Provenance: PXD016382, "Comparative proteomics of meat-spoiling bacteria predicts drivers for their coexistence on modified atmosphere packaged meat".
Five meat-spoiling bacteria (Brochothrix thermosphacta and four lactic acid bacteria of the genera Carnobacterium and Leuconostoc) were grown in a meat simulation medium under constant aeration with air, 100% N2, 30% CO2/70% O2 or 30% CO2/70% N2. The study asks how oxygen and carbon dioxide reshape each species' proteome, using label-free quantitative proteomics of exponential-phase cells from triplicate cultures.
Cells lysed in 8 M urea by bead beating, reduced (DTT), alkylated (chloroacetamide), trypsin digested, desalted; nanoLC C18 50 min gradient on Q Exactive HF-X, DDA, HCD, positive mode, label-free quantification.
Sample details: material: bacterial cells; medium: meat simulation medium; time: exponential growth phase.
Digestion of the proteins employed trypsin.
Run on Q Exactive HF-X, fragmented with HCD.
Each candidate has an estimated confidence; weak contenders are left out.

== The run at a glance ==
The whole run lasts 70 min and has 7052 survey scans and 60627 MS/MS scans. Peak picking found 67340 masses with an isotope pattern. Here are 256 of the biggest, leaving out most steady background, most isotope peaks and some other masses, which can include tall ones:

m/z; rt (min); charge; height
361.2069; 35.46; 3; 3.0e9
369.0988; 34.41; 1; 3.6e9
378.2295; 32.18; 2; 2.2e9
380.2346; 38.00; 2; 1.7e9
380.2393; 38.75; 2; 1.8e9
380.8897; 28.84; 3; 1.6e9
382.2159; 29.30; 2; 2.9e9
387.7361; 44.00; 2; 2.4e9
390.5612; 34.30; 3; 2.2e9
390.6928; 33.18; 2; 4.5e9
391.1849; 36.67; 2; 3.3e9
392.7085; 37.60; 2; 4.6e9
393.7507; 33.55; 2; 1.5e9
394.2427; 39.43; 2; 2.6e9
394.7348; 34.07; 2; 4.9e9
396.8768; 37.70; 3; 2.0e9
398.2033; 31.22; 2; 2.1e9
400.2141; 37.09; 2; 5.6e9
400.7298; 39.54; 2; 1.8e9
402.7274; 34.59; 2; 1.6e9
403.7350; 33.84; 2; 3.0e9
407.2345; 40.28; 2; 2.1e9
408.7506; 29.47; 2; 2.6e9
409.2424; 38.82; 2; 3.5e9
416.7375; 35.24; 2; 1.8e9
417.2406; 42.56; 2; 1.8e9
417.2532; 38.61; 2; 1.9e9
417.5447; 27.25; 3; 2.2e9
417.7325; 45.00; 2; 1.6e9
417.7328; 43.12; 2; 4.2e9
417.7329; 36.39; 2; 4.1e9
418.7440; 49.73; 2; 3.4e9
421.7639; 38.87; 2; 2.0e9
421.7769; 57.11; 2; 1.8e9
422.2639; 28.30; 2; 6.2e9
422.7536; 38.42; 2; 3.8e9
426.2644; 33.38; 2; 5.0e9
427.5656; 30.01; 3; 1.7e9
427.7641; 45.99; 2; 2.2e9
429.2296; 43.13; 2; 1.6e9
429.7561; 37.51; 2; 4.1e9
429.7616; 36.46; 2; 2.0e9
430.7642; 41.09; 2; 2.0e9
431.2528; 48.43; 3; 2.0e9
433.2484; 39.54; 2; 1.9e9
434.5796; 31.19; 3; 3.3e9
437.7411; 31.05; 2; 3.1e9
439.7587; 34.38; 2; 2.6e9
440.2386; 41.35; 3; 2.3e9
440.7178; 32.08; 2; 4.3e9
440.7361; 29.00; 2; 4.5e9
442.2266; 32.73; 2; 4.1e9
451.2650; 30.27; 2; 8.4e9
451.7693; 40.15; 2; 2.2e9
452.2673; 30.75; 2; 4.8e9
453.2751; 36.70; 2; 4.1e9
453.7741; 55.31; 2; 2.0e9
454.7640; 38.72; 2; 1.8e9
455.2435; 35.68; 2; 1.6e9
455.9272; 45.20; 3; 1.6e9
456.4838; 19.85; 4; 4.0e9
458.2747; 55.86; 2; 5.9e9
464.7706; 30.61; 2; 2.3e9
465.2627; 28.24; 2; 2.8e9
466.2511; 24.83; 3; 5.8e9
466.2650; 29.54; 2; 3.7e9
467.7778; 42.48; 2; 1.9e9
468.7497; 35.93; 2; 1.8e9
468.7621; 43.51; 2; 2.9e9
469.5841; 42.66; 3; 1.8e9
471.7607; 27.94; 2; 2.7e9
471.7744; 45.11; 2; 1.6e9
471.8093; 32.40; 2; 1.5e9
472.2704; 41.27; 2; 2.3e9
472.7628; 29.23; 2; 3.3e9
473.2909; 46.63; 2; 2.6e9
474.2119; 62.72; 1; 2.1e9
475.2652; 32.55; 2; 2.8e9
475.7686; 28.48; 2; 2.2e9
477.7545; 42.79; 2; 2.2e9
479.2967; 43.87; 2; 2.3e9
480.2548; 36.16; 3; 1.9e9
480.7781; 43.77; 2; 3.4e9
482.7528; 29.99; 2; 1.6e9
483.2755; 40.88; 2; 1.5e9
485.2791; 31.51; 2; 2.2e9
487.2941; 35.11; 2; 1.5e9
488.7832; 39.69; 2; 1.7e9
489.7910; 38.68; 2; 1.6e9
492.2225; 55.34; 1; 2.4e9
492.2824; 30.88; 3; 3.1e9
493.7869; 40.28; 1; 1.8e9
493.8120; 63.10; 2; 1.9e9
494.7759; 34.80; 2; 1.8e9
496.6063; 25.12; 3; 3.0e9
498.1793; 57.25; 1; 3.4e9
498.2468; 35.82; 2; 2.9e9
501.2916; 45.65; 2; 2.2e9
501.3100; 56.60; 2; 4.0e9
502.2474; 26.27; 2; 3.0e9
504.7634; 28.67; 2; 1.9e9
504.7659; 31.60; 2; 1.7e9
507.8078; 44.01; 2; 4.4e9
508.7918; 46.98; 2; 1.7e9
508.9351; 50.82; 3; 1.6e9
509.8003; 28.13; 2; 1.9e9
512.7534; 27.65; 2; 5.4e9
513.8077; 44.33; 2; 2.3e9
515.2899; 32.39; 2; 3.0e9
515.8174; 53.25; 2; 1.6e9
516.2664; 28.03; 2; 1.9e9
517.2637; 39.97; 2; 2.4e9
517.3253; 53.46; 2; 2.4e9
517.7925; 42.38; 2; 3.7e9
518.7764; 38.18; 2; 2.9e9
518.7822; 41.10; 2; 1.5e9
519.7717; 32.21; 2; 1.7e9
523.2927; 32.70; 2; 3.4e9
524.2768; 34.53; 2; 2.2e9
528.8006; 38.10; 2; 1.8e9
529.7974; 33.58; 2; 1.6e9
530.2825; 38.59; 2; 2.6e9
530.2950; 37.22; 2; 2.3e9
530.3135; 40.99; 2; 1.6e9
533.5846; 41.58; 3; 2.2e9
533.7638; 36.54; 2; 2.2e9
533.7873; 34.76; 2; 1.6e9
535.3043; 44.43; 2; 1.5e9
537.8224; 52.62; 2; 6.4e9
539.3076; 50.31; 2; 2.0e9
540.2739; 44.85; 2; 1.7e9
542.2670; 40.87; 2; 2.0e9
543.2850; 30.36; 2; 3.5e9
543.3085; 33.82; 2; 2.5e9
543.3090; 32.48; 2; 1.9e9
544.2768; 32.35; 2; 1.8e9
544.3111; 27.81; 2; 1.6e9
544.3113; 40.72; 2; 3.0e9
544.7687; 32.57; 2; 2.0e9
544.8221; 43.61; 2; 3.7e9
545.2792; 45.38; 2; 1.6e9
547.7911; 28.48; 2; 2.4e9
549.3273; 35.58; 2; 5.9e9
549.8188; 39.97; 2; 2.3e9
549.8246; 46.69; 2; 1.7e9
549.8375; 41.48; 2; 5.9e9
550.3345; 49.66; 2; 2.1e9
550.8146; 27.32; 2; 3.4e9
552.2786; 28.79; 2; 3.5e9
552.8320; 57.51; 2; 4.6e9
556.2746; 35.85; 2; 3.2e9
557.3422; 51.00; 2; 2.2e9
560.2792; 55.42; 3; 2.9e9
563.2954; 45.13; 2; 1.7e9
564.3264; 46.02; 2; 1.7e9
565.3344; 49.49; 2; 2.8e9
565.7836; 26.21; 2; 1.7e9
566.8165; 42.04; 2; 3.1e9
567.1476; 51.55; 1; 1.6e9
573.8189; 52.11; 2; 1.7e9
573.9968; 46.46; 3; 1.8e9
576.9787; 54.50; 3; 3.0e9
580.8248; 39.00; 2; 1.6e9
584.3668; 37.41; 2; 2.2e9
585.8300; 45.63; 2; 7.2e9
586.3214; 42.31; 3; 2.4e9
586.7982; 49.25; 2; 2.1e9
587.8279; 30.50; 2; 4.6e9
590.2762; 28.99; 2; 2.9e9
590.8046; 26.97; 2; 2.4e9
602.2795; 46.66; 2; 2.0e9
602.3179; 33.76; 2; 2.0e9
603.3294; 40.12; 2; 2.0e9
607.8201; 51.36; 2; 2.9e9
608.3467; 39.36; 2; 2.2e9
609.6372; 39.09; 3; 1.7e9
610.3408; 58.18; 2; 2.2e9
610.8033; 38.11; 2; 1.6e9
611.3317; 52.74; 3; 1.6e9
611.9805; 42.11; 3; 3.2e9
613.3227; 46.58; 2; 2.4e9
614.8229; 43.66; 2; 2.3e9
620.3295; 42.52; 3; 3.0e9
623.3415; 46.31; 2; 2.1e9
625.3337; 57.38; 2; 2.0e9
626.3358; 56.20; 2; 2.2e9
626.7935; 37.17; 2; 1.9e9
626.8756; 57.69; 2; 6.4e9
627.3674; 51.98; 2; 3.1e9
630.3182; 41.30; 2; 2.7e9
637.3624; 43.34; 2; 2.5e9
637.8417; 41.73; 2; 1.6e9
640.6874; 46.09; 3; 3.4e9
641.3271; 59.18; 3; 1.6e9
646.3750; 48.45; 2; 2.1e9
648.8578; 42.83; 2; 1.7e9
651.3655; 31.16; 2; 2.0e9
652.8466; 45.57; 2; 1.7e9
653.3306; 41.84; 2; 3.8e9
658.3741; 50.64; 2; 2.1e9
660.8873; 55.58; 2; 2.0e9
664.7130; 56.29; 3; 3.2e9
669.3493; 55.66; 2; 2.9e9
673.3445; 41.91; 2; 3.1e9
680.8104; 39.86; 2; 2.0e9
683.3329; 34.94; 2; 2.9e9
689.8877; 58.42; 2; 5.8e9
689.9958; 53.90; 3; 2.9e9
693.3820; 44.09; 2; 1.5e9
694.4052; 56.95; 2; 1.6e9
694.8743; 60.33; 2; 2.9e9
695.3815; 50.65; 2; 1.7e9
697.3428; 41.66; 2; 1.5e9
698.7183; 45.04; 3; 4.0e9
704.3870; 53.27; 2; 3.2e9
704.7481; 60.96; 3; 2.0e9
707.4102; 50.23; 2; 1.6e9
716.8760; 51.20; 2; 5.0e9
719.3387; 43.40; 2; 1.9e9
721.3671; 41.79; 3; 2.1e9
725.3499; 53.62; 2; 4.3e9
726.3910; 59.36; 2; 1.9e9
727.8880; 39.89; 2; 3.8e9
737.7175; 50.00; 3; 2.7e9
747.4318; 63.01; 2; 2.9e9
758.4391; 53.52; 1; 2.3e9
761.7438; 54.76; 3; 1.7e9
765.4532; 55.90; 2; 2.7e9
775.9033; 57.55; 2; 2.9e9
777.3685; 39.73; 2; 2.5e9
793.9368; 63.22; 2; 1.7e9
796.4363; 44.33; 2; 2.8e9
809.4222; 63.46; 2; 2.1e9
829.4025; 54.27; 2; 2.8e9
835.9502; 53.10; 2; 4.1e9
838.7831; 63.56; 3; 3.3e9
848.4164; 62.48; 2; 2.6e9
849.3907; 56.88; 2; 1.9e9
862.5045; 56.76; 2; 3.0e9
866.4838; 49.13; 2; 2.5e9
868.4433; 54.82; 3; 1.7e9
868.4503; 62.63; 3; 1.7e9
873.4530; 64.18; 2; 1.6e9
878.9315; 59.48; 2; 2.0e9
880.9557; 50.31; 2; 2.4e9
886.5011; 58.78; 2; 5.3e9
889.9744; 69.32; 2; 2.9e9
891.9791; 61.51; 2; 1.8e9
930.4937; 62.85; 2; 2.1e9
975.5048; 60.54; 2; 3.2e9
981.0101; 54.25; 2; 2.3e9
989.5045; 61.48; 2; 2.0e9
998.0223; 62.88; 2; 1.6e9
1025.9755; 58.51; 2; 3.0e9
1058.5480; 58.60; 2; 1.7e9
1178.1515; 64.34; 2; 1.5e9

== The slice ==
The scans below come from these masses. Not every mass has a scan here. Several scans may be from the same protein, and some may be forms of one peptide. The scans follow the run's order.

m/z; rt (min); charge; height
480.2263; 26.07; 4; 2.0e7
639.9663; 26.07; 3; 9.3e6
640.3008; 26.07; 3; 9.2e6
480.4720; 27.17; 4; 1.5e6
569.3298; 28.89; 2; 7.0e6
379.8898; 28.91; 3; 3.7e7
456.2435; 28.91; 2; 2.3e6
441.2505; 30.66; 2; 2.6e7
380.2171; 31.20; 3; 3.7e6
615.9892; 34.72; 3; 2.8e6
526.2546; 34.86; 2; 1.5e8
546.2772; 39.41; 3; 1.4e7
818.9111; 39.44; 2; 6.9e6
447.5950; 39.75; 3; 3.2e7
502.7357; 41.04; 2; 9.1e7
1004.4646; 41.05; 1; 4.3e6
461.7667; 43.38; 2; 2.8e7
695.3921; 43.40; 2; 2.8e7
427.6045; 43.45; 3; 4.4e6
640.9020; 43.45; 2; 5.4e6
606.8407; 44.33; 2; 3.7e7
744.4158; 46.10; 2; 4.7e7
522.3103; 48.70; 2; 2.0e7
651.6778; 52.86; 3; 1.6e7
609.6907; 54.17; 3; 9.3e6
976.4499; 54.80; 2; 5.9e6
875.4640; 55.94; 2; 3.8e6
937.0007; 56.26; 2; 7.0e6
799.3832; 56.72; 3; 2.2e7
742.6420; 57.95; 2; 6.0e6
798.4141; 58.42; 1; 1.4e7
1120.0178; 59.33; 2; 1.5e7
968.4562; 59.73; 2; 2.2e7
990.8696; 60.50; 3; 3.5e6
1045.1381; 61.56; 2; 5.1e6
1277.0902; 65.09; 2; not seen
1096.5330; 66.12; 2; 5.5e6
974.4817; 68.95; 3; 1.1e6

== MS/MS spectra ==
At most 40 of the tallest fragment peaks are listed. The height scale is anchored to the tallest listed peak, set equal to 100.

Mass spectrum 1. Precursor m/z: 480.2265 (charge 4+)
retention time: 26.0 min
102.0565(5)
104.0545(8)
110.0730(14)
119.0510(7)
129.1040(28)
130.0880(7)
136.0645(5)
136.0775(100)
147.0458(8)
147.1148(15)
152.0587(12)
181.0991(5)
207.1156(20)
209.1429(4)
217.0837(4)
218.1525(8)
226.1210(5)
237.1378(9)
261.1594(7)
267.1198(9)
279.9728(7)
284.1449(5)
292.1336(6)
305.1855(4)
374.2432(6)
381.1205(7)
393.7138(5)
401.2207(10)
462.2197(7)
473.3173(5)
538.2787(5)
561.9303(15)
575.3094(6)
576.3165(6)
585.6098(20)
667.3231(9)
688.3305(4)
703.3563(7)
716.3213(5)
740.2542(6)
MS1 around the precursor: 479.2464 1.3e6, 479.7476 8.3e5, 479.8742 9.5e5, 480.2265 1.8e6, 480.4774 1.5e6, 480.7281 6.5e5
Ranked matches:
1. YAGDHDDEANNDKVLNK [0.90]
From: Multifunctional fusion protein (murI, A0A9Q3SZK4)
Peak assignments:
102.0565 E immonium
110.0730 H immonium
129.1040 y1-H2O
130.0880 y1-NH3
136.0775 Y immonium
147.1148 y1
207.1156 a2
261.1594 y2
292.1336 b3
374.2432 y3
473.3173 y4
561.9303 y15 3+
585.6098 y16 3+

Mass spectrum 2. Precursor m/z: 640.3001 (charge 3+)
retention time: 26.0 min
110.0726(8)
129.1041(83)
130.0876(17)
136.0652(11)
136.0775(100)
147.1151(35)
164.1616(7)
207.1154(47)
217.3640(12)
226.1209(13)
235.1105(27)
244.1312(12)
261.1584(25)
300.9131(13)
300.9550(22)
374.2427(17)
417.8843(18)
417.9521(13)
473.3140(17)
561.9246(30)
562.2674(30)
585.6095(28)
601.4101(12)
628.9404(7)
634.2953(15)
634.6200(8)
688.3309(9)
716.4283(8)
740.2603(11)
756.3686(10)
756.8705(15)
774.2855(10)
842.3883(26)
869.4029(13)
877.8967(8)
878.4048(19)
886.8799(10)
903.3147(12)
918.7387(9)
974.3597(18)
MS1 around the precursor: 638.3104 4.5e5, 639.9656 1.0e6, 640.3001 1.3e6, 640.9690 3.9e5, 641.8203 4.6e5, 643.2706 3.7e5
Ranked matches:
1. YAGDHDDEANNDKVLNK picked at isotope +1 [0.98]
From: Multifunctional fusion protein (murI, A0A9Q3SZK4)
Peak assignments:
110.0726 H immonium
129.1041 y1-H2O
130.0876 y1-NH3
136.0775 Y immonium
147.1151 y1
207.1154 a2
235.1105 b2
244.1312 y2-NH3
261.1584 y2
374.2427 y3
473.3140 y4
585.6095 y16 3+
601.4101 y5
634.2953 precursor-NH3 3+
716.4283 y6
756.3686 y13 2+
756.8705 y13 2+ 13C
774.2855 b7
842.3883 y15 2+
869.4029 y16-NH3 2+
877.8967 y16 2+
878.4048 y16 2+ 13C
903.3147 b8
974.3597 b9

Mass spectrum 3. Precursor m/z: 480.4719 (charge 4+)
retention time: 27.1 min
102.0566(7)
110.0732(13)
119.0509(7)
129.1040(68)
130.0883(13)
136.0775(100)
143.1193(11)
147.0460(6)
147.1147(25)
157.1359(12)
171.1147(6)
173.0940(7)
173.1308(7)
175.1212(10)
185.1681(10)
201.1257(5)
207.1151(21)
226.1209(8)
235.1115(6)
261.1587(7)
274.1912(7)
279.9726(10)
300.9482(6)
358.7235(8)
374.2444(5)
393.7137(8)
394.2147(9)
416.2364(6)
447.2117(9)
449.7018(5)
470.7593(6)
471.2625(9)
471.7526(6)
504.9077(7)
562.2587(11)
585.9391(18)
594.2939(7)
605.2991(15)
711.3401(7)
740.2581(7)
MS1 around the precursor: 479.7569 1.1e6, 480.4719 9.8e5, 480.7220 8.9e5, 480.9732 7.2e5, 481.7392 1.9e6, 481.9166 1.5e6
Against scan 1, the neutral mass is about 0.98 Da heavier. Recurring here: scan 1's y1, y2 and y3. Moved by the same mass, divided by the ion's charge: that scan's y15 3+ to 562.2587, y16 3+ to 585.9391.
Ranked matches:
1. YAGDHDDEANN(deam)DKVLNK [0.85]
2. YAGDHDDEAN(deam)NDKVLNK [0.10]
The doubt is over which residue is modified.
From: Multifunctional fusion protein (murI, A0A9Q3SZK4)
Peak assignments (best match):
102.0566 E immonium
110.0732 H immonium
129.1040 y1-H2O
130.0883 y1-NH3
136.0775 Y immonium
147.1147 y1
207.1151 a2
235.1115 b2
261.1587 y2
358.7235 y6 2+
374.2444 y3
416.2364 y7 2+
504.9077 y13 3+
562.2587 y15 3+
585.9391 y16 3+

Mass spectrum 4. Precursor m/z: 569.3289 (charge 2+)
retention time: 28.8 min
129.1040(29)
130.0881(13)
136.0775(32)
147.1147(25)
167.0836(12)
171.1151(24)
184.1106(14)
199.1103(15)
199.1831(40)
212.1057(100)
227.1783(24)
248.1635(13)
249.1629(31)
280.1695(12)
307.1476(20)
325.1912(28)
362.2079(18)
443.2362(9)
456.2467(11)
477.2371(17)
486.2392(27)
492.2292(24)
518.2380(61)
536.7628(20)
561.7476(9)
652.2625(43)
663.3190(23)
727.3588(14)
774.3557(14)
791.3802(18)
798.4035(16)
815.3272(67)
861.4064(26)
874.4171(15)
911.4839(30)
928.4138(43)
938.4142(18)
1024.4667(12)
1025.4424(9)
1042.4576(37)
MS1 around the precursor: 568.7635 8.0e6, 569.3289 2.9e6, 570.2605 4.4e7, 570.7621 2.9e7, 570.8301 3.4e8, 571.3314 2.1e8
Ranked matches:
1. LILASNNQHK [0.90]
From: Multifunctional fusion protein (murI, A0A9Q3SZK4)
Peak assignments:
129.1040 y1-H2O
130.0881 y1-NH3
147.1147 y1
199.1831 a2
227.1783 b2
456.2467 y8 2+
727.3588 y6
798.4035 y7
911.4839 y8
Probable co-eluting peptide: TPM(ox)QWDNTK (2+), giving b2 199.1103, y2 248.1635, y3 362.2079, y4 477.2371, y5 663.3190, y6 791.3802, y7 938.4142

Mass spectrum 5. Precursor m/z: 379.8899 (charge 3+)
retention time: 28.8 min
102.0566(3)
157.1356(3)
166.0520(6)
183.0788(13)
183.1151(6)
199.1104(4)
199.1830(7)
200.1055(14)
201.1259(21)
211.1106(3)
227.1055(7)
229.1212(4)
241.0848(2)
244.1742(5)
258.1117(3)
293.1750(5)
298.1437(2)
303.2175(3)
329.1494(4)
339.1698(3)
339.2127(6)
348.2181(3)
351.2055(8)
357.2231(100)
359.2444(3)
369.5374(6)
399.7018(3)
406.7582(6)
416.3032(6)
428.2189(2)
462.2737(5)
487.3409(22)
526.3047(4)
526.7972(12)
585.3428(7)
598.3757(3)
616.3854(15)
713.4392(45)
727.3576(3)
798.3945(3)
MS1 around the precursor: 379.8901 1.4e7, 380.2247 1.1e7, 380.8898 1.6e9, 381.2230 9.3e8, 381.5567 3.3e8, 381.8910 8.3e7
Ranked matches:
1. LILASNNQHK [0.60]
2. something else [0.40]
From: Multifunctional fusion protein (murI, A0A9Q3SZK4), if the peptide is right
Peak assignments:
199.1830 a2
399.7018 y7 2+
727.3576 y6
798.3945 y7

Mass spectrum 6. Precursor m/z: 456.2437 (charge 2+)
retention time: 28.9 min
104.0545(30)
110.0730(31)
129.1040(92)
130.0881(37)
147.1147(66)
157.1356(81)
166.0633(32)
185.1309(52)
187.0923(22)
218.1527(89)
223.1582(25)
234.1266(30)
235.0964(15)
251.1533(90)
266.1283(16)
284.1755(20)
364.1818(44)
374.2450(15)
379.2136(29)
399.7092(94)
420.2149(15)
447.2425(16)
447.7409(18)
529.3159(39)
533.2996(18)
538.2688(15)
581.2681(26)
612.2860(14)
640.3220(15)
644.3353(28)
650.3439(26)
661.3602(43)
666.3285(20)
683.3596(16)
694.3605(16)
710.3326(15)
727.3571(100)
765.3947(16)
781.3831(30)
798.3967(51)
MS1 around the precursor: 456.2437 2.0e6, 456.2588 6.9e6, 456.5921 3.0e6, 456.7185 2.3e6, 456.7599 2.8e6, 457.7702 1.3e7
Against scan 4, this peptide measures about 226.17 Da lighter. The two peak together, so the shorter may have broken off the longer in the ion source. Shared peaks include scan 4's y1, y6 and y7.
Ranked matches:
1. LASNNQHK [0.99]
From: Multifunctional fusion protein (murI, A0A9Q3SZK4)
Peak assignments:
110.0730 H immonium
129.1040 y1-H2O
130.0881 y1-NH3
147.1147 y1
157.1356 a2
185.1309 b2
284.1755 y2
364.1818 y6 2+
447.2425 precursor-H2O 2+
447.7409 precursor-H2O 2+ 13C
640.3220 y5
710.3326 y6-NH3
727.3571 y6
798.3967 y7

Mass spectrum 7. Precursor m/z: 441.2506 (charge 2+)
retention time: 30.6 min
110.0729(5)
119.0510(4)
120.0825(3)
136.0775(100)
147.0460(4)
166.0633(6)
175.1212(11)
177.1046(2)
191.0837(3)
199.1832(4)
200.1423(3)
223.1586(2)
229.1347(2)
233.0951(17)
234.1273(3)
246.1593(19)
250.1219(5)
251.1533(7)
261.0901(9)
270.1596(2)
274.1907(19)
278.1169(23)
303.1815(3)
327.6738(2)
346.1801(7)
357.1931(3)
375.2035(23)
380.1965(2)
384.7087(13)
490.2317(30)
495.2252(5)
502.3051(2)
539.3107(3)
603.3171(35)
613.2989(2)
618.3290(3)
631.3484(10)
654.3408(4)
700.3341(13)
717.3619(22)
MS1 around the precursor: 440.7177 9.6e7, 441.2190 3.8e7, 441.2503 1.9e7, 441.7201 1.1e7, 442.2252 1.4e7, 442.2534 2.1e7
Ranked matches:
1. IHELDVR [0.99]
From: Multifunctional fusion protein (murI, A0A9Q3SZK4)
Peak assignments:
110.0729 H immonium
175.1212 y1
223.1586 a2
251.1533 b2
274.1907 y2
380.1965 b3
384.7087 y6 2+
502.3051 y4
631.3484 y5
Probable co-eluting peptide: YNIDEAR (2+), giving y2 246.1593, b2 278.1169, y3 375.2035, y4 490.2317, y5 603.3171, y6 717.3619

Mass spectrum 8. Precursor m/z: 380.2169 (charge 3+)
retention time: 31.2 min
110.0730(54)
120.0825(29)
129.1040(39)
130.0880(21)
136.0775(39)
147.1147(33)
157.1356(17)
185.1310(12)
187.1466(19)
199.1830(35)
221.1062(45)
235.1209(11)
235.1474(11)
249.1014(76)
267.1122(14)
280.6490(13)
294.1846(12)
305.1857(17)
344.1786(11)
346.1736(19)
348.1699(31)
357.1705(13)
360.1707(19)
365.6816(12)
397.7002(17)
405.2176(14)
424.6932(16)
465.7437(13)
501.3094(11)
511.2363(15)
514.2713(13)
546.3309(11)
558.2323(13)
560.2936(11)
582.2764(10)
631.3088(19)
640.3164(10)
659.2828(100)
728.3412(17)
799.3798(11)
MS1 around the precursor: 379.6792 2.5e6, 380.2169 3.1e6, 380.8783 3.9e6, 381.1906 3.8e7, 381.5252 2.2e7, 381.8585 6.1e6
Ranked matches: unknown

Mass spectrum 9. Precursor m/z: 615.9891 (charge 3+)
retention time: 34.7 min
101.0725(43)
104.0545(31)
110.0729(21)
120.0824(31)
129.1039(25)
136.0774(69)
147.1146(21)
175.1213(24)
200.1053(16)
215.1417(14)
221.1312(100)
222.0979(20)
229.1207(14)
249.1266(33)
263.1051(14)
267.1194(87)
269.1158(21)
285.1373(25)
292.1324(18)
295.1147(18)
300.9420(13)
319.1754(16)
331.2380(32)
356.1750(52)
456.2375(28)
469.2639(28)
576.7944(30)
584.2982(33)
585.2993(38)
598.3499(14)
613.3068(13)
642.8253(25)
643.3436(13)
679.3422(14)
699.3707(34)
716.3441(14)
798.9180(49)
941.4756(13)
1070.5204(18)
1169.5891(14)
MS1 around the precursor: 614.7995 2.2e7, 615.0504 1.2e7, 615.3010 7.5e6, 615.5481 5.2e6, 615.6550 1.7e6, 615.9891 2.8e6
Ranked matches:
1. TFAQLTANEKNEVSHR picked at isotope +1 [0.85]
2. something else [0.15]
From: Multifunctional fusion protein (murI, A0A9Q3SZK4)
Peak assignments:
101.0725 Q immonium
110.0729 H immonium
120.0824 F immonium
175.1213 y1
221.1312 a2
249.1266 b2
642.8253 y11 2+
699.3707 y12 2+
798.9180 y14 2+

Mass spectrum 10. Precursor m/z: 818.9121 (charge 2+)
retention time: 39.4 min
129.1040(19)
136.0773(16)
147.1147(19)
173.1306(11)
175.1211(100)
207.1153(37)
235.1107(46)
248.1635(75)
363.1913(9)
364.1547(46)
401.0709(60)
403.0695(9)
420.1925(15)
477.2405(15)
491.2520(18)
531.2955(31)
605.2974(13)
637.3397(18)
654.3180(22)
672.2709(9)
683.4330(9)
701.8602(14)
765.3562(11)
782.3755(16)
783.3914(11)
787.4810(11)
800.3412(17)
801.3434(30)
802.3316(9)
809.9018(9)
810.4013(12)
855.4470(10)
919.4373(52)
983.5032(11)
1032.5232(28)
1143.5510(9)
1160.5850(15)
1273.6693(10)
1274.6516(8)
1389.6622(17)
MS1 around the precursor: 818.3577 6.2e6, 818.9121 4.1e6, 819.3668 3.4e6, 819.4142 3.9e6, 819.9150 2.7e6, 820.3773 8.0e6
Ranked matches:
1. AYELQIHQYGADTK [0.99]
From: Multifunctional fusion protein (murI, A0A9Q3SZK4)
Peak assignments:
129.1040 y1-H2O
136.0773 Y immonium
147.1147 y1
207.1153 a2
235.1107 b2
248.1635 y2
363.1913 y3
364.1547 b3
420.1925 QYGA internal
477.2405 b4
491.2520 y5
605.2974 b5
637.3397 y11 2+
654.3180 y6
701.8602 y12 2+
765.3562 y7-NH3
782.3755 y7
783.3914 y13 2+
809.9018 precursor-H2O 2+
810.4013 precursor-NH3 2+
855.4470 b7
919.4373 y8
983.5032 b8
1032.5232 y9
1143.5510 y10-NH3
1160.5850 y10
1273.6693 y11
1389.6622 b12

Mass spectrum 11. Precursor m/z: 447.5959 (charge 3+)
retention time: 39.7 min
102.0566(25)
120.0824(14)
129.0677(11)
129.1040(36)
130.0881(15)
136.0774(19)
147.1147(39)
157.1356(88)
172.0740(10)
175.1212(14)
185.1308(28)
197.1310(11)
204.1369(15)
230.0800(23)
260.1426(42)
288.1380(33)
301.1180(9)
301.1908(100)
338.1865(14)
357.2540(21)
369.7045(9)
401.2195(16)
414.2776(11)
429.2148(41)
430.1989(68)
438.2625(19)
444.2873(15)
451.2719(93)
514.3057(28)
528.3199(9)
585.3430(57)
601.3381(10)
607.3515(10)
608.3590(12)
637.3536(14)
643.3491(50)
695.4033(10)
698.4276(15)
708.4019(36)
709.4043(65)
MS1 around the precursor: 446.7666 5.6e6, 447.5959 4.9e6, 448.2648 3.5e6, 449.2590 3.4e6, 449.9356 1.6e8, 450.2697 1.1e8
Ranked matches:
1. KQSGLEIGNLPGK [0.99]
From: DNA gyrase subunit B (gyrB, A0AB35FYF1)
Peak assignments:
102.0566 E immonium
120.0824 b2-H2O 2+
129.1040 y1-H2O
130.0881 y1-NH3
147.1147 y1
204.1369 y2
301.1908 y3
401.2195 b4
414.2776 y4
514.3057 b5
528.3199 y5
585.3430 y6
643.3491 b6
698.4276 y7

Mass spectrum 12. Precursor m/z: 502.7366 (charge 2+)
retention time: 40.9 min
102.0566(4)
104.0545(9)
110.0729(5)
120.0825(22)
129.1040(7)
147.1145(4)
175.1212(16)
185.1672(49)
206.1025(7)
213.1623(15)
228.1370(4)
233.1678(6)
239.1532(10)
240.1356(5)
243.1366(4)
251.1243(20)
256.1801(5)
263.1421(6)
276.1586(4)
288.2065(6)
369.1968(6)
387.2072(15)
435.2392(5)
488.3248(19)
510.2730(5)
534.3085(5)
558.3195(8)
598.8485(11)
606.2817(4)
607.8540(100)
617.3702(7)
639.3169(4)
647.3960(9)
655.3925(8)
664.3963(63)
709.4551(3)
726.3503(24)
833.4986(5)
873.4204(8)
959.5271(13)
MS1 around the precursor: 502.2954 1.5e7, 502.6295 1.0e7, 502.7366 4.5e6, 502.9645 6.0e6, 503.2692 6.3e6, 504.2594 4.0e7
Ranked matches:
1. MFSETFSR [0.99]
From: DNA gyrase subunit B (gyrB, A0AB35FYF1)
Peak assignments:
102.0566 E immonium
104.0545 M immonium
120.0825 F immonium
175.1212 y1
251.1243 a2
510.2730 y4
639.3169 y5
726.3503 y6
873.4204 y7
Probable co-eluting peptide: ATSVIVPYR (2+), giving y3 435.2392, y4 534.3085, y5 647.3960, y7 833.4986

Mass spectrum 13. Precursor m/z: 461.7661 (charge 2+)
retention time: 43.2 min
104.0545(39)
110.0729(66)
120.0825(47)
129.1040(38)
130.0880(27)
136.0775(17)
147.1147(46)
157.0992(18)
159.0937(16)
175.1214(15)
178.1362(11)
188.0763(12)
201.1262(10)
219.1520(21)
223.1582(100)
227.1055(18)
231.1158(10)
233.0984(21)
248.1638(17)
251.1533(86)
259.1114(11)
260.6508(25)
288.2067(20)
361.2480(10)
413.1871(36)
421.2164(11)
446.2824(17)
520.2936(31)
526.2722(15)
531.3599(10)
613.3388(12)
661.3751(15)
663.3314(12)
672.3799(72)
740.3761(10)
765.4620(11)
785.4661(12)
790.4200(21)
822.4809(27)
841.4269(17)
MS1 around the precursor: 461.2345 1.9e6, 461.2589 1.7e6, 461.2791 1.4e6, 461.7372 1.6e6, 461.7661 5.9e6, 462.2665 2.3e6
Ranked matches:
1. HLPEWLK [0.99]
From: Multifunctional fusion protein (murI, A0A9Q3SZK4)
Peak assignments:
110.0729 H immonium
129.1040 y1-H2O
130.0880 y1-NH3
147.1147 y1
159.0937 W immonium
223.1582 a2
227.1055 PE internal
251.1533 b2
413.1871 PEW internal
446.2824 y3
526.2722 LPEW internal
663.3314 b5
672.3799 y5
785.4661 y6

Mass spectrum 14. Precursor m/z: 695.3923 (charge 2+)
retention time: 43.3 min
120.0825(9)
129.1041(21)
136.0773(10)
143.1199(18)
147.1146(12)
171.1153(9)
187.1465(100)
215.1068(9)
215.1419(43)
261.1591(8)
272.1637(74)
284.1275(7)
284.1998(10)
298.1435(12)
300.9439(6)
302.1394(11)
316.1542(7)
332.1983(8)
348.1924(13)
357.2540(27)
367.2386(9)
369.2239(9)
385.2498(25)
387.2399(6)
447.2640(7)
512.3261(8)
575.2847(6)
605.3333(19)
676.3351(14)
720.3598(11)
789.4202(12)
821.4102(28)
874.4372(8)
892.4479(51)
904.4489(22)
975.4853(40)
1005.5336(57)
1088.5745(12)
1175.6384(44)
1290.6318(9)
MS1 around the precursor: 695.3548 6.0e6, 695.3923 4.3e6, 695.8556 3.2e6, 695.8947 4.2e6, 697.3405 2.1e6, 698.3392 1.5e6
Ranked matches:
1. TIGIIATDGTVNSK [0.99]
From: Multifunctional fusion protein (murI, A0A9Q3SZK4)
Peak assignments:
129.1041 y1-H2O
143.1199 IG-CO internal
147.1146 y1
171.1153 IG internal
187.1465 a2
215.1419 b2
272.1637 b3
284.1998 IGI internal
348.1924 y3
357.2540 a4
367.2386 b4-H2O
385.2498 b4
447.2640 y4
605.3333 y6
720.3598 y7
821.4102 y8
874.4372 y9-H2O
892.4479 y9
1005.5336 y10
1175.6384 y12

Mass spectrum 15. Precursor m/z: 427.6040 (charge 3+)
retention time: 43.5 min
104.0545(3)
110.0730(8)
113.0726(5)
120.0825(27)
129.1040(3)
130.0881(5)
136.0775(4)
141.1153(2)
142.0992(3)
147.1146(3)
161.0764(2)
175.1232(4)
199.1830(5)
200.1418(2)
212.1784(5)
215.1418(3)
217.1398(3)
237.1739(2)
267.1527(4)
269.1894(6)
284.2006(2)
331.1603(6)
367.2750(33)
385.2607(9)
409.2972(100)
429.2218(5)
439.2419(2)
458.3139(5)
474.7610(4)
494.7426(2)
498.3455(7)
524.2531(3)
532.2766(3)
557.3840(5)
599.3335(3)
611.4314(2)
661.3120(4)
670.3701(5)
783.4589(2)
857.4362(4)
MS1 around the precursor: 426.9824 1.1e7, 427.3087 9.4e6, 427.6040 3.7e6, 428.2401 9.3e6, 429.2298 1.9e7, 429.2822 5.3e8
Ranked matches:
1. NRVTQAILPIR [0.90]
From: DNA gyrase subunit B (gyrB, A0AB35FYF1)
Peak assignments:
175.1232 y1
385.2607 y3
498.3455 y4
599.3335 b5
611.4314 y5
670.3701 b6
783.4589 b7

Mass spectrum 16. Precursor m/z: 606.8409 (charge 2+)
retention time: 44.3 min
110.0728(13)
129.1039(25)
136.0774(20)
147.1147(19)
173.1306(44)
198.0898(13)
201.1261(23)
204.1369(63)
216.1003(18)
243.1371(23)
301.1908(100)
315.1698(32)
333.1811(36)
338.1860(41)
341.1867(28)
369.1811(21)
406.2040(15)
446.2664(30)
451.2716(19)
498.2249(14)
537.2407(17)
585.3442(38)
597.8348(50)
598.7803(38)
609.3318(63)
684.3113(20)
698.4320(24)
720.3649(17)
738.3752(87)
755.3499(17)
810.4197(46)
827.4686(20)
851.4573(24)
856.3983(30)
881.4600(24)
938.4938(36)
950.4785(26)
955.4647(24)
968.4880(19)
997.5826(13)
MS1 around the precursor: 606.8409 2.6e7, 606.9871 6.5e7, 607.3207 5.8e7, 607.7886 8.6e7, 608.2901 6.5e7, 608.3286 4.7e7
Relative to scan 11, the neutral mass is about 128.10 Da lighter. Shared peaks include that scan's y1, y2, y3, y6 and y7.
Ranked matches:
1. QSGLEIGNLPGK [0.99]
From: DNA gyrase subunit B (gyrB, A0AB35FYF1)
Peak assignments:
129.1039 y1-H2O
147.1147 y1
198.0898 b2-H2O
204.1369 y2
216.1003 b2
301.1908 y3
369.1811 b4-NH3
498.2249 b5-NH3
585.3442 y6
597.8348 precursor-H2O 2+
698.4320 y7
827.4686 y8
997.5826 y10
Probable co-eluting peptide: LSHISTGGGASLEYLEGK (3+), giving b2 201.1261, y3 333.1811, b3 338.1860, y4 446.2664, b4 451.2716, y5 609.3318, y6 738.3752, b9 810.4197, y7 851.4573, b10 881.4600, y8 938.4938, b11 968.4880

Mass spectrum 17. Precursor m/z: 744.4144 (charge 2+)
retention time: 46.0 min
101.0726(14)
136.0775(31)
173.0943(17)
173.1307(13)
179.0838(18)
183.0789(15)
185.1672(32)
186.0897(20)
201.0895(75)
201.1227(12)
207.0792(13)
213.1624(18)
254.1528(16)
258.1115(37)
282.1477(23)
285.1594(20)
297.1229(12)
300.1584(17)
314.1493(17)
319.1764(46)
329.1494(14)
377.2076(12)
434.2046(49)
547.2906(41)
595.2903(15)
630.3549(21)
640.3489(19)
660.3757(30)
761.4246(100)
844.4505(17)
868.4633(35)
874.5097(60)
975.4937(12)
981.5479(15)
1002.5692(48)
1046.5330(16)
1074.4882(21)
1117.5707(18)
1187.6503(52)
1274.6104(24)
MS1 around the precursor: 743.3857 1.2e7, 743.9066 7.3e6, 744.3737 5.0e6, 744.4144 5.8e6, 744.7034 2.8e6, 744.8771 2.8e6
Ranked matches:
1. EAVGQQITLIDSGR picked at isotope +1 [0.90]
From: Multifunctional fusion protein (murI, A0A9Q3SZK4)
Peak assignments:
101.0726 Q immonium
173.0943 a2
183.0789 b2-H2O
186.0897 GQ internal
201.0895 b2
282.1477 b3-H2O
285.1594 VGQ internal
300.1584 b3
314.1493 GQQ internal
319.1764 y3
434.2046 y4
547.2906 y5
595.2903 b6-H2O
660.3757 y6
761.4246 y7
874.5097 y8
1002.5692 y9
1187.6503 y11

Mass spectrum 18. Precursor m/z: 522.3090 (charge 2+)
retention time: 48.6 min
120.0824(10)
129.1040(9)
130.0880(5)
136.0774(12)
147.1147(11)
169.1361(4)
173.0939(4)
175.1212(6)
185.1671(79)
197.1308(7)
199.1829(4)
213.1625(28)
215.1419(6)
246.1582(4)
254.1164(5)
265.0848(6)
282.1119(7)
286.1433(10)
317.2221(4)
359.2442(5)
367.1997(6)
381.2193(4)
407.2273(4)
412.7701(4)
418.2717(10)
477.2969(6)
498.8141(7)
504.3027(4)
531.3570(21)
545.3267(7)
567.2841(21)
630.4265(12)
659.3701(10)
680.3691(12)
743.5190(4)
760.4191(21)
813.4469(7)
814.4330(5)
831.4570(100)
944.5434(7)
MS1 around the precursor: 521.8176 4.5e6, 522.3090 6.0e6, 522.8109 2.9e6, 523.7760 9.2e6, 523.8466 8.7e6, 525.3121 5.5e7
Ranked matches:
1. VIATNWLAR [0.99]
From: Multifunctional fusion protein (murI, A0A9Q3SZK4)
Peak assignments:
173.0939 AT internal
175.1212 y1
185.1671 a2
213.1625 b2
246.1582 y2
359.2442 y3
407.2273 y7-H2O 2+
545.3267 y4
659.3701 y5
760.4191 y6
813.4469 y7-H2O
814.4330 y7-NH3
831.4570 y7
944.5434 y8

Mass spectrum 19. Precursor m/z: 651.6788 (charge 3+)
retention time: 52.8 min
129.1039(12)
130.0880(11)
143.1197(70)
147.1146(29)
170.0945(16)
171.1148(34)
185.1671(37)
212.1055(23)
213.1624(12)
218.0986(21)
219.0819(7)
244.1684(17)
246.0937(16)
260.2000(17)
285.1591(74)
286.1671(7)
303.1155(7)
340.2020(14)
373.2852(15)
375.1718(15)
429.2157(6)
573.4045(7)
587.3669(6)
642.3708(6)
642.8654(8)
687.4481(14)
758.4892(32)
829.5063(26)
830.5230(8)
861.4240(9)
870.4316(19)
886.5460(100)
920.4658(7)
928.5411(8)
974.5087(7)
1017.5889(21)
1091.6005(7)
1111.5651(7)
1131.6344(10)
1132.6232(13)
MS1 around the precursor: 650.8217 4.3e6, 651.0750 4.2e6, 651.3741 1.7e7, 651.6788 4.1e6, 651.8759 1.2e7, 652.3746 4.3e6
Ranked matches:
1. IVDNGTLQHLEEISMPR picked at isotope +1 [0.80]
2. something else [0.20]
From: Multifunctional fusion protein (murI, A0A9Q3SZK4), if the peptide is right
Peak assignments:
185.1671 a2
213.1624 b2
861.4240 y7
870.4316 y15 2+
974.5087 y8
1091.6005 b10
1111.5651 y9

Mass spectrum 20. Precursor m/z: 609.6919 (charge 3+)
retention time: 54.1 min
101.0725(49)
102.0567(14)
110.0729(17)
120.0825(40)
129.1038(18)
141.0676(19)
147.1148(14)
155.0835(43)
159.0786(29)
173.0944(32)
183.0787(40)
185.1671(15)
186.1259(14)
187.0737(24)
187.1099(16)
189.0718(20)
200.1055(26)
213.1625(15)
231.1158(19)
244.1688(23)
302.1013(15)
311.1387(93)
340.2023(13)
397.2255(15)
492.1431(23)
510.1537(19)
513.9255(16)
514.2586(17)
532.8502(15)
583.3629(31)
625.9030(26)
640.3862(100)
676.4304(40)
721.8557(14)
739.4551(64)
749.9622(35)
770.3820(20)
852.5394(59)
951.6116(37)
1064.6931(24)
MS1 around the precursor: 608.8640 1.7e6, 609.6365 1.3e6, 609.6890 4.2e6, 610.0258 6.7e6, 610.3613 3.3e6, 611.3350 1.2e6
Ranked matches:
1. EAQFTSVLVLVGPNKPK [0.99]
From: Multifunctional fusion protein (murI, A0A9Q3SZK4)
Peak assignments:
101.0725 Q immonium
102.0567 a1
120.0825 F immonium
129.1038 y1-H2O
147.1148 y1
155.0835 GP internal
173.0944 a2
183.0787 b2-H2O
185.1671 VL-CO internal
187.1099 SV internal
200.1055 AQ internal
213.1625 VL internal
244.1688 y2
311.1387 b3-H2O
340.2023 PNK internal
397.2255 GPNK internal
532.8502 y10 2+
583.3629 y5
625.9030 y12 2+
640.3862 y6
676.4304 y13 2+
739.4551 y7
749.9622 y14 2+
852.5394 y8
951.6116 y9
1064.6931 y10

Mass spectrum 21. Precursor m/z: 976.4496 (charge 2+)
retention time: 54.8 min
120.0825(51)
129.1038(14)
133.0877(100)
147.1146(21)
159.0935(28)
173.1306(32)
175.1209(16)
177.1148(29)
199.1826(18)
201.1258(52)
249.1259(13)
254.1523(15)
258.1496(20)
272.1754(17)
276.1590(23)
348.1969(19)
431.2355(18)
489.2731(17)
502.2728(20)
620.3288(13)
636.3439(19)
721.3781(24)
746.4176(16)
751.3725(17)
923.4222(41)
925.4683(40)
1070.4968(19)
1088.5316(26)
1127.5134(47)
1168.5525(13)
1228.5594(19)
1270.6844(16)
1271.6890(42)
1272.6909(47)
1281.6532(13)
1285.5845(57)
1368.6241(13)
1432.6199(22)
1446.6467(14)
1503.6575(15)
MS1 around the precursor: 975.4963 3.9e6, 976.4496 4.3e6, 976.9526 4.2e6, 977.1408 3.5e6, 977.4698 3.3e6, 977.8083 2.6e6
Ranked matches:
1. SLFTAM(ox)GTGFGDDFNVEK [0.99]
From: DNA gyrase subunit B (gyrB, A0AB35FYF1)
Peak assignments:
120.0825 F immonium
129.1038 y1-H2O
147.1146 y1
173.1306 a2
201.1258 b2
249.1259 FT internal
258.1496 y2-H2O
276.1590 y2
348.1969 b3
431.2355 b4-H2O
489.2731 y4
502.2728 b5-H2O
636.3439 y5
751.3725 y6
923.4222 y8
1070.4968 y9
1127.5134 y10
1228.5594 y11
1285.5845 y12
1368.6241 y13-CH4SO
1432.6199 y13
1503.6575 y14

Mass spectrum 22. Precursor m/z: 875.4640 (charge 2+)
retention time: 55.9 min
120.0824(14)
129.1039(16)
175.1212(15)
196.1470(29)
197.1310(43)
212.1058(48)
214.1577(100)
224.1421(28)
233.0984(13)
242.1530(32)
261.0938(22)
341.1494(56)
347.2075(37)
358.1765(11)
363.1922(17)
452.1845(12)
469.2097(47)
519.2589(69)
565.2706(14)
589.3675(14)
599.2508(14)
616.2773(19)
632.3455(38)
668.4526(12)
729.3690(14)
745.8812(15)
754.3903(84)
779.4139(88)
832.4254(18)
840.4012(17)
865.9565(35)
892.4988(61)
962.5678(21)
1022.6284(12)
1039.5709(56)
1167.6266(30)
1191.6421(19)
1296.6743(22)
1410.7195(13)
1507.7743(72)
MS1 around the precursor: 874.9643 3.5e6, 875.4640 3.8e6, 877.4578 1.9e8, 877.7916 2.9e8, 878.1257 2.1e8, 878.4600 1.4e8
Ranked matches:
1. QLPNEQFIFIGDTAR picked at isotope +1 [0.99]
From: Multifunctional fusion protein (murI, A0A9Q3SZK4)
Peak assignments:
120.0824 F immonium
175.1212 y1
212.1058 PN internal
214.1577 a2
224.1421 b2-H2O
242.1530 b2
341.1494 PNE internal
347.2075 y3
469.2097 PNEQ internal
519.2589 y5
565.2706 b5-NH3
616.2773 PNEQF internal
632.3455 y6
729.3690 PNEQFI internal
745.8812 y13-NH3 2+
754.3903 y13 2+
779.4139 y7
840.4012 b7-NH3
865.9565 precursor-H2O 2+
892.4988 y8
1039.5709 y9
1167.6266 y10
1296.6743 y11
1410.7195 y12
1507.7743 y13

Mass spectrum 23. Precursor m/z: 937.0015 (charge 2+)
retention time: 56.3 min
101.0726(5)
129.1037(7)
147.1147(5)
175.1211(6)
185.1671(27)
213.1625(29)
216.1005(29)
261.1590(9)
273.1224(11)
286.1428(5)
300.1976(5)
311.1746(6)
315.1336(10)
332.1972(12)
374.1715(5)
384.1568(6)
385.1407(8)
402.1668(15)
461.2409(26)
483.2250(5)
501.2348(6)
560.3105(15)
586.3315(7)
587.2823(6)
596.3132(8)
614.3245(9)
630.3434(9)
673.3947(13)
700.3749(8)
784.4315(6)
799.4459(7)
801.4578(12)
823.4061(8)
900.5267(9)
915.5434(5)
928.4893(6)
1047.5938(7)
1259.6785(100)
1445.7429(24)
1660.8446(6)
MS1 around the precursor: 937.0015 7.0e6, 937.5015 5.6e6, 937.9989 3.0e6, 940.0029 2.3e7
Ranked matches:
1. VLSQGEPDFVQLVEANK [0.99]
From: Multifunctional fusion protein (murI, A0A9Q3SZK4)
Peak assignments:
101.0726 Q immonium
129.1037 y1-H2O
147.1147 y1
185.1671 a2
213.1625 b2
216.1005 SQ internal
261.1590 y2
273.1224 SQG internal
300.1976 b3
315.1336 QGE internal
332.1972 y3
402.1668 SQGE internal
461.2409 y4
560.3105 y5
586.3315 a6
596.3132 b6-H2O
614.3245 b6
630.3434 y11 2+
673.3947 y6
700.3749 PDFVQL internal
784.4315 y7-NH3
801.4578 y7
900.5267 y8
928.4893 precursor-NH3 2+
1047.5938 y9
1259.6785 y11
1445.7429 y13
1660.8446 y15

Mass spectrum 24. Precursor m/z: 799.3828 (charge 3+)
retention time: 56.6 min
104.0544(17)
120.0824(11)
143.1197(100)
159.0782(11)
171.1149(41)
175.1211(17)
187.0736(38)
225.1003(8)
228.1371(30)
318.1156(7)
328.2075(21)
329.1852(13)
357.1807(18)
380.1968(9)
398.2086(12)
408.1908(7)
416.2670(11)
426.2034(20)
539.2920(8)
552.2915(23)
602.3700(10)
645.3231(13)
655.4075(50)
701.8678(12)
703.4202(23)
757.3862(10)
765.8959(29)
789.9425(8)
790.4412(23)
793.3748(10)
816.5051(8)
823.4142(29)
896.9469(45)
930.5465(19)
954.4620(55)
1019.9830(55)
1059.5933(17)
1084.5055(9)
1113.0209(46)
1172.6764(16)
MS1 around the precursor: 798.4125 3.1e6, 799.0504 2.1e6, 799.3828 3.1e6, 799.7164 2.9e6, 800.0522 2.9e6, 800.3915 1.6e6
Ranked matches:
1. GLGEMDFDQLADTTMDPINRR picked at isotope +1 [0.99]
From: DNA gyrase subunit B (gyrB, A0AB35FYF1)
Peak assignments:
104.0544 M immonium
120.0824 F immonium
143.1197 a2
159.0782 GE-CO internal
171.1149 b2
175.1211 y1
187.0736 GE internal
228.1371 b3
318.1156 GEM internal
328.2075 y5 2+
329.1852 a4
357.1807 b4
552.2915 y9 2+
645.3231 y11 2+
655.4075 y5
701.8678 y12 2+
757.3862 y13-NH3 2+
765.8959 y13 2+
793.3748 precursor-NH3 3+
823.4142 y14 2+
896.9469 y15 2+
954.4620 y16 2+
1019.9830 y17 2+
1084.5055 y18 2+
1113.0209 y19 2+

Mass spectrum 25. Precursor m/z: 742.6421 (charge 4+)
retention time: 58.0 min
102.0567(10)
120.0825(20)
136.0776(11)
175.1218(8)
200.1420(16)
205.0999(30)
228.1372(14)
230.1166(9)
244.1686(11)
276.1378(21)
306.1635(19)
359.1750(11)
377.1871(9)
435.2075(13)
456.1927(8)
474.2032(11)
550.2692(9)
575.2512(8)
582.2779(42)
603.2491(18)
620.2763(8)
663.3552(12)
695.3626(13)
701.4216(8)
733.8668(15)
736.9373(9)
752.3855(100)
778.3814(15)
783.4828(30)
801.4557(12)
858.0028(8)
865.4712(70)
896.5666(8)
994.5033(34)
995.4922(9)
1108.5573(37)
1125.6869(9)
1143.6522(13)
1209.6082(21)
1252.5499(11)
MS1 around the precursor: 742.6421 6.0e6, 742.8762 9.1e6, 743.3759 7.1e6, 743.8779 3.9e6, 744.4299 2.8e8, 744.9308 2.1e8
Ranked matches:
1. TREYLDTDEELEAYLTQLPSNIKPK picked at isotope +1 [0.90]
From: DNA gyrase subunit B (gyrB, A0AB35FYF1)
Peak assignments:
102.0567 E immonium
136.0776 Y immonium
244.1686 y2
550.2692 b4
663.3552 b5
701.4216 y12 2+
736.9373 y13 2+
778.3814 b6
783.4828 y7
801.4557 y14 2+
858.0028 y15 2+
896.5666 y8
1125.6869 y10
1252.5499 b10

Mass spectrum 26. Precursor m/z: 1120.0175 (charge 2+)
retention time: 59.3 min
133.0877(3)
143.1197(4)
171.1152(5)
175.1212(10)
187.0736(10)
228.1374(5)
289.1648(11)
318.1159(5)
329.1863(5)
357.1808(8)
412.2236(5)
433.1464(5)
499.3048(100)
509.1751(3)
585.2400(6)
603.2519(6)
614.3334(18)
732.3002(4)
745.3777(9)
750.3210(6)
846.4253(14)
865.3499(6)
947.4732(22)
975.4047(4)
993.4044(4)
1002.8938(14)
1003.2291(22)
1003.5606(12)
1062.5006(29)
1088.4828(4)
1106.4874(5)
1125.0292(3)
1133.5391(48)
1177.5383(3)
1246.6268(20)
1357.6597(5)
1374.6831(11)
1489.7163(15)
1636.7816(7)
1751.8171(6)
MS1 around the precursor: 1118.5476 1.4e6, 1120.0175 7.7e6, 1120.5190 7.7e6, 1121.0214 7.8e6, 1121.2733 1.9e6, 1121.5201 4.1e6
Ranked matches:
1. GLGEMDFDQLADTTMDPINR [0.99]
From: DNA gyrase subunit B (gyrB, A0AB35FYF1)
Peak assignments:
143.1197 a2
171.1152 b2
175.1212 y1
187.0736 GE internal
228.1374 b3
289.1648 y2
318.1159 GEM internal
329.1863 a4
357.1808 b4
433.1464 GEMD internal
499.3048 y4
509.1751 MDFD internal
585.2400 b6-H2O
603.2519 b6
614.3334 y5
745.3777 y6
750.3210 b7
846.4253 y7
865.3499 b8
947.4732 y8
975.4047 b9-H2O
993.4044 b9
1062.5006 y9
1088.4828 b10-H2O
1106.4874 b10
1133.5391 y10
1177.5383 b11
1246.6268 y11
1357.6597 y12-NH3
1374.6831 y12
1489.7163 y13
1636.7816 y14
1751.8171 y15

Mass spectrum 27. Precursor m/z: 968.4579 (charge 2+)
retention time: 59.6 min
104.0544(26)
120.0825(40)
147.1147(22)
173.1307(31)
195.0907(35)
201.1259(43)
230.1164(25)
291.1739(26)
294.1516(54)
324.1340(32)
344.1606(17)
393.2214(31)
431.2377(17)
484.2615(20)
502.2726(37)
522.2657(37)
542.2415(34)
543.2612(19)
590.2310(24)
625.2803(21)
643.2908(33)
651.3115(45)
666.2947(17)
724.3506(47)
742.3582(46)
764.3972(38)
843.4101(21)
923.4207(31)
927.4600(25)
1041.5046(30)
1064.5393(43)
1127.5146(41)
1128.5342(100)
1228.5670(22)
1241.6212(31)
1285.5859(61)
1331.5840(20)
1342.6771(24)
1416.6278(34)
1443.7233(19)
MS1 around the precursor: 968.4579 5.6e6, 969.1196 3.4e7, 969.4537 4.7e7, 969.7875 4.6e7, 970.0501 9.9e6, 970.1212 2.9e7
Against scan 21, this peptide measures about 15.98 Da lighter. Recurring here: scan 21's b2, y1, y8, y10, y11 and y12. Shifted by that mass: that scan's y13 to 1416.6278.
Ranked matches:
1. SLFTAMGTGFGDDFNVEK [0.90]
From: DNA gyrase subunit B (gyrB, A0AB35FYF1)
Peak assignments:
104.0544 M immonium
120.0825 F immonium
147.1147 y1
173.1307 a2
201.1259 b2
431.2377 b4-H2O
502.2726 b5-H2O
643.2908 y12 2+
923.4207 y8
1127.5146 y10
1228.5670 y11
1285.5859 y12
1416.6278 y13

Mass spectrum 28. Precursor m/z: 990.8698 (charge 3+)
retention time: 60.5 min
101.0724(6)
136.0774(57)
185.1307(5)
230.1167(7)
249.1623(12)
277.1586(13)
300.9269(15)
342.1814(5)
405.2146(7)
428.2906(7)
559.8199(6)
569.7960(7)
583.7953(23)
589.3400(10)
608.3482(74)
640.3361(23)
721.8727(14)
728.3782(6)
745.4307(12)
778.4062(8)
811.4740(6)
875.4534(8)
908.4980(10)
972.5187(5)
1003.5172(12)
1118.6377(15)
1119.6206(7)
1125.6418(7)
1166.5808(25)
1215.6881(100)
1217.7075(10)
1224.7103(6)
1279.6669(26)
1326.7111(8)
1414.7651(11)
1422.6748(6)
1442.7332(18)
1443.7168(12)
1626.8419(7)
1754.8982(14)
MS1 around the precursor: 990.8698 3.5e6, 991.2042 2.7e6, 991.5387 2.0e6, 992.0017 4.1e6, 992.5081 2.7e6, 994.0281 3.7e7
Ranked matches:
1. YMRPLVDAGYIYIAQPPLYGVALGNSK picked at isotope +1 [0.99]
From: DNA gyrase subunit B (gyrB, A0AB35FYF1)
Peak assignments:
101.0724 Q immonium
136.0774 Y immonium
185.1307 IA internal
249.1623 YI-CO internal
277.1586 YI internal
405.2146 y4
559.8199 y11 2+
583.7953 b10 2+
589.3400 y6
608.3482 y12 2+
640.3361 b11 2+
721.8727 b12 2+
745.4307 y8
778.4062 b13 2+
875.4534 b7
908.4980 y9
1003.5172 b9
1118.6377 y11
1166.5808 b10
1215.6881 y12
1279.6669 b11
1326.7111 y13-NH3
1442.7332 b12
1626.8419 b14
1754.8982 b15

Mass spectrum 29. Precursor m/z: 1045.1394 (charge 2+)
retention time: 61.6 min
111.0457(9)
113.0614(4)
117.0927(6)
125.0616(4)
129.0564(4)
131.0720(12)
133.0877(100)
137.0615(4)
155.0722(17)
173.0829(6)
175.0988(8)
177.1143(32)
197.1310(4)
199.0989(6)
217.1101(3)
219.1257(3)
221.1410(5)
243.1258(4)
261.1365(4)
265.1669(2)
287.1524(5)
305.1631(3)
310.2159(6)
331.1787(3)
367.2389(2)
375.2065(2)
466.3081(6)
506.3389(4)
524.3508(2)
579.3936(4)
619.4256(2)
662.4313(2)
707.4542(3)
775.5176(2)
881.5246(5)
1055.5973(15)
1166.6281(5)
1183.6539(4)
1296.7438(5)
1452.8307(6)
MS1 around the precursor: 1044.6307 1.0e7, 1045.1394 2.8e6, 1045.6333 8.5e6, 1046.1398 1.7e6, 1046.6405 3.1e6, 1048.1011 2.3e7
Ranked matches:
1. LTIPVIGVIQPGAQAAQLATK [0.90]
From: Multifunctional fusion protein (murI, A0A9Q3SZK4)
Peak assignments:
197.1310 b2-H2O
310.2159 b3-H2O
506.3389 b5-H2O
524.3508 b5
619.4256 b6-H2O
775.5176 b8-H2O
881.5246 y18 2+
1055.5973 y11
1166.6281 y12-NH3
1183.6539 y12
1296.7438 y13
1452.8307 y15

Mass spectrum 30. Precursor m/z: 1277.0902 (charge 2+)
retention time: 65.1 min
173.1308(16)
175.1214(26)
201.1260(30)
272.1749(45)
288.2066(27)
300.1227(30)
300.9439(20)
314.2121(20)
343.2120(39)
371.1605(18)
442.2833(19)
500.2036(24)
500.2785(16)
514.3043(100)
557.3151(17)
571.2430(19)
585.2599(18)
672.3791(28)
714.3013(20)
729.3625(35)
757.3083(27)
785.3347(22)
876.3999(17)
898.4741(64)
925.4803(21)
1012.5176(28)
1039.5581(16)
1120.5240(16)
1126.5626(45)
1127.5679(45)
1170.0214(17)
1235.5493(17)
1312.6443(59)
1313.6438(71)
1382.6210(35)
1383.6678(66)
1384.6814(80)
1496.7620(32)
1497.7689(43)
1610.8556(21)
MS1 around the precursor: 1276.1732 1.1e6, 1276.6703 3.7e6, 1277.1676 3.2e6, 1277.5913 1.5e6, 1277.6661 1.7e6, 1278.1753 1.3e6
Ranked matches:
1. VDPSDAEAADSIFDMLM(ox)GDDVAPR [0.85]
2. something else [0.15]
From: DNA gyrase subunit B (gyrB, A0AB35FYF1)
Peak assignments:
175.1214 y1
272.1749 y2
300.1227 DPS internal
343.2120 y3
371.1605 PSDA internal
442.2833 y4
500.2036 PSDAE internal
557.3151 y5
571.2430 PSDAEA internal
585.2599 b6
714.3013 b7
729.3625 y7
785.3347 b8
876.3999 y8
925.4803 y9-CH4SO
1120.5240 y10
1170.0214 y22 2+
1235.5493 y11
1382.6210 y12

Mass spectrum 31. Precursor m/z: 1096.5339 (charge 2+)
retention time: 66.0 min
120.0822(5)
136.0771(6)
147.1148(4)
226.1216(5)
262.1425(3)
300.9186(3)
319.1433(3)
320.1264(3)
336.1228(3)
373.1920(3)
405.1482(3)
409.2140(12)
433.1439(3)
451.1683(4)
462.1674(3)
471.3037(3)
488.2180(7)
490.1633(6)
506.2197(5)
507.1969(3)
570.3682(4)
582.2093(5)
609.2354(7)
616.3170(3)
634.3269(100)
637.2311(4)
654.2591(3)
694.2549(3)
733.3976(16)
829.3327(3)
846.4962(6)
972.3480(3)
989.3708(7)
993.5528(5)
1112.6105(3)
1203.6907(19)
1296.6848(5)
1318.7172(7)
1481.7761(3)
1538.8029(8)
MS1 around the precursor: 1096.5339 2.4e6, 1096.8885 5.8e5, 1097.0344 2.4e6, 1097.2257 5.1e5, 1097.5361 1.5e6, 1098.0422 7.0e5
Ranked matches:
1. YGDNGFGYDPLFLVPQFDK [0.99]
From: Multifunctional fusion protein (murI, A0A9Q3SZK4)
Peak assignments:
120.0822 F immonium
136.0771 Y immonium
147.1148 y1
226.1216 PQ internal
262.1425 y2
319.1433 NGF internal
336.1228 b3
373.1920 PQF internal
409.2140 y3
433.1439 b4-NH3
471.3037 PLFL internal
488.2180 PQFD internal
490.1633 b5-NH3
570.3682 PLFLV internal
616.3170 y5-H2O
634.3269 y5
637.2311 b6-NH3
654.2591 b6
694.2549 b7-NH3
733.3976 y6
972.3480 b9-NH3
989.3708 b9
993.5528 y8
1203.6907 y10
1318.7172 y11
1481.7761 y12
1538.8029 y13

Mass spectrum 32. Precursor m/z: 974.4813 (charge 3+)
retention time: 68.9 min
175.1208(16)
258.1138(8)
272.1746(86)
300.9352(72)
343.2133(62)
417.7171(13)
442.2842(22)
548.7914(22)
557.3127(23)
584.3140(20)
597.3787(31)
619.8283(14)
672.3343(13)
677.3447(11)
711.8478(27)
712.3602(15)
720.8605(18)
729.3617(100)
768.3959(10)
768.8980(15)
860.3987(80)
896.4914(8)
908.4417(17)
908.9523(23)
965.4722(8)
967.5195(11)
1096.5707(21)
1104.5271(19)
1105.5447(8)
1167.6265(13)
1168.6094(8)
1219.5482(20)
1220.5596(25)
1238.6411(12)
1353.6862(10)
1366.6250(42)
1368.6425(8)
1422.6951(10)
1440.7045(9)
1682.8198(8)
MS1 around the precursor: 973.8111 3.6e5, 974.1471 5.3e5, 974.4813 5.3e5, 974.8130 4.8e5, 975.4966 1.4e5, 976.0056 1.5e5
Ranked matches:
1. LLRVDPSDAEAADSIFDMLMGDDVAPR picked at isotope +2 [0.99]
From: DNA gyrase subunit B (gyrB, A0AB35FYF1)
Peak assignments:
175.1208 y1
272.1746 y2
343.2133 y3
442.2842 y4
548.7914 b10 2+
557.3127 y5
584.3140 b11 2+
597.3787 b5
619.8283 b12 2+
672.3343 y6
677.3447 b13 2+
711.8478 b14-H2O 2+
720.8605 b14 2+
729.3617 y7
768.3959 b15-H2O 2+
768.8980 b15-NH3 2+
860.3987 y8
896.4914 b8
908.4417 b17 2+
965.4722 b18-NH3 2+
967.5195 b9
1096.5707 b10
1104.5271 y10
1167.6265 b11
1219.5482 y11
1220.5596 y11 13C
1238.6411 b12
1353.6862 b13
1366.6250 y12
1422.6951 b14-H2O
1440.7045 b14

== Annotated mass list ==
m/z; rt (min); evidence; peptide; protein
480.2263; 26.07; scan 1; YAGDHDDEANNDKVLNK; murI
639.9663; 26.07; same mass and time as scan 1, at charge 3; YAGDHDDEANNDKVLNK; murI
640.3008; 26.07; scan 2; YAGDHDDEANNDKVLNK picked at isotope +1; murI
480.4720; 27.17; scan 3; YAGDHDDEANN(deam)DKVLNK (site uncertain); murI
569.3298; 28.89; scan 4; LILASNNQHK; murI
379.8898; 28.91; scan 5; LILASNNQHK (uncertain); murI, if the peptide is right
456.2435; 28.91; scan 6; LASNNQHK; murI
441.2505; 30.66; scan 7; IHELDVR; murI
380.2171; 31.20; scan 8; unknown; -
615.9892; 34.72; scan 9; TFAQLTANEKNEVSHR picked at isotope +1; murI
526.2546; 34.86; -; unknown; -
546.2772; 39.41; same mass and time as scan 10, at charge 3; AYELQIHQYGADTK; murI
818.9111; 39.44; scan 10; AYELQIHQYGADTK; murI
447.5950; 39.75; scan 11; KQSGLEIGNLPGK; gyrB
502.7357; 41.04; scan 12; MFSETFSR; gyrB
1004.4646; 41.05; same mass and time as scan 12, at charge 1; MFSETFSR; gyrB
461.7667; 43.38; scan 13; HLPEWLK; murI
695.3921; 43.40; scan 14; TIGIIATDGTVNSK; murI
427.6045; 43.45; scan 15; NRVTQAILPIR; gyrB
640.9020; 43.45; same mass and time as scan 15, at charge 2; NRVTQAILPIR; gyrB
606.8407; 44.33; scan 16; QSGLEIGNLPGK; gyrB
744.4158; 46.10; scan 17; EAVGQQITLIDSGR picked at isotope +1; murI
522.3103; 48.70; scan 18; VIATNWLAR; murI
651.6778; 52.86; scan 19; IVDNGTLQHLEEISMPR picked at isotope +1 (uncertain); murI, if the peptide is right
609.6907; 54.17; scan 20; EAQFTSVLVLVGPNKPK; murI
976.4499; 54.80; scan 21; SLFTAM(ox)GTGFGDDFNVEK; gyrB
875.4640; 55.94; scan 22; QLPNEQFIFIGDTAR picked at isotope +1; murI
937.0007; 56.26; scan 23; VLSQGEPDFVQLVEANK; murI
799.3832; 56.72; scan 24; GLGEMDFDQLADTTMDPINRR picked at isotope +1; gyrB
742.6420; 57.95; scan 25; TREYLDTDEELEAYLTQLPSNIKPK picked at isotope +1; gyrB
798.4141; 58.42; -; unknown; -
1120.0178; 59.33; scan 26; GLGEMDFDQLADTTMDPINR; gyrB
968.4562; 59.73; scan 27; SLFTAMGTGFGDDFNVEK; gyrB
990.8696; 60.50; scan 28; YMRPLVDAGYIYIAQPPLYGVALGNSK picked at isotope +1; gyrB
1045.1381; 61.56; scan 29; LTIPVIGVIQPGAQAAQLATK; murI
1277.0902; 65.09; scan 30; VDPSDAEAADSIFDMLM(ox)GDDVAPR; gyrB
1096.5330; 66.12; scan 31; YGDNGFGYDPLFLVPQFDK; murI
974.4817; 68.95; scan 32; LLRVDPSDAEAADSIFDMLMGDDVAPR picked at isotope +2; gyrB

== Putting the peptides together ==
- Scans 1, 2, 3, 4, 6, 7, 9, 10, 13, 14, 17, 18, 20, 22, 23, 29 and 31: 15 peptides of Multifunctional fusion protein (murI, A0A9Q3SZK4). These scans cover residues 26-40, 90-110, 113-157, 198-211, 252-267, 288-297, 377-393, 401-417, 433-467 and 477-483 of its 486 residues. Scans 5 and 19 may belong here too.
- Scans 11, 12, 15, 16, 21, 24, 25, 26, 27, 28, 30 and 32: 11 peptides of DNA gyrase subunit B (gyrB, A0AB35FYF1). These scans cover residues 385-392, 427-439, 470-480, 502-519, 549-600 and 606-653 of its 669 residues.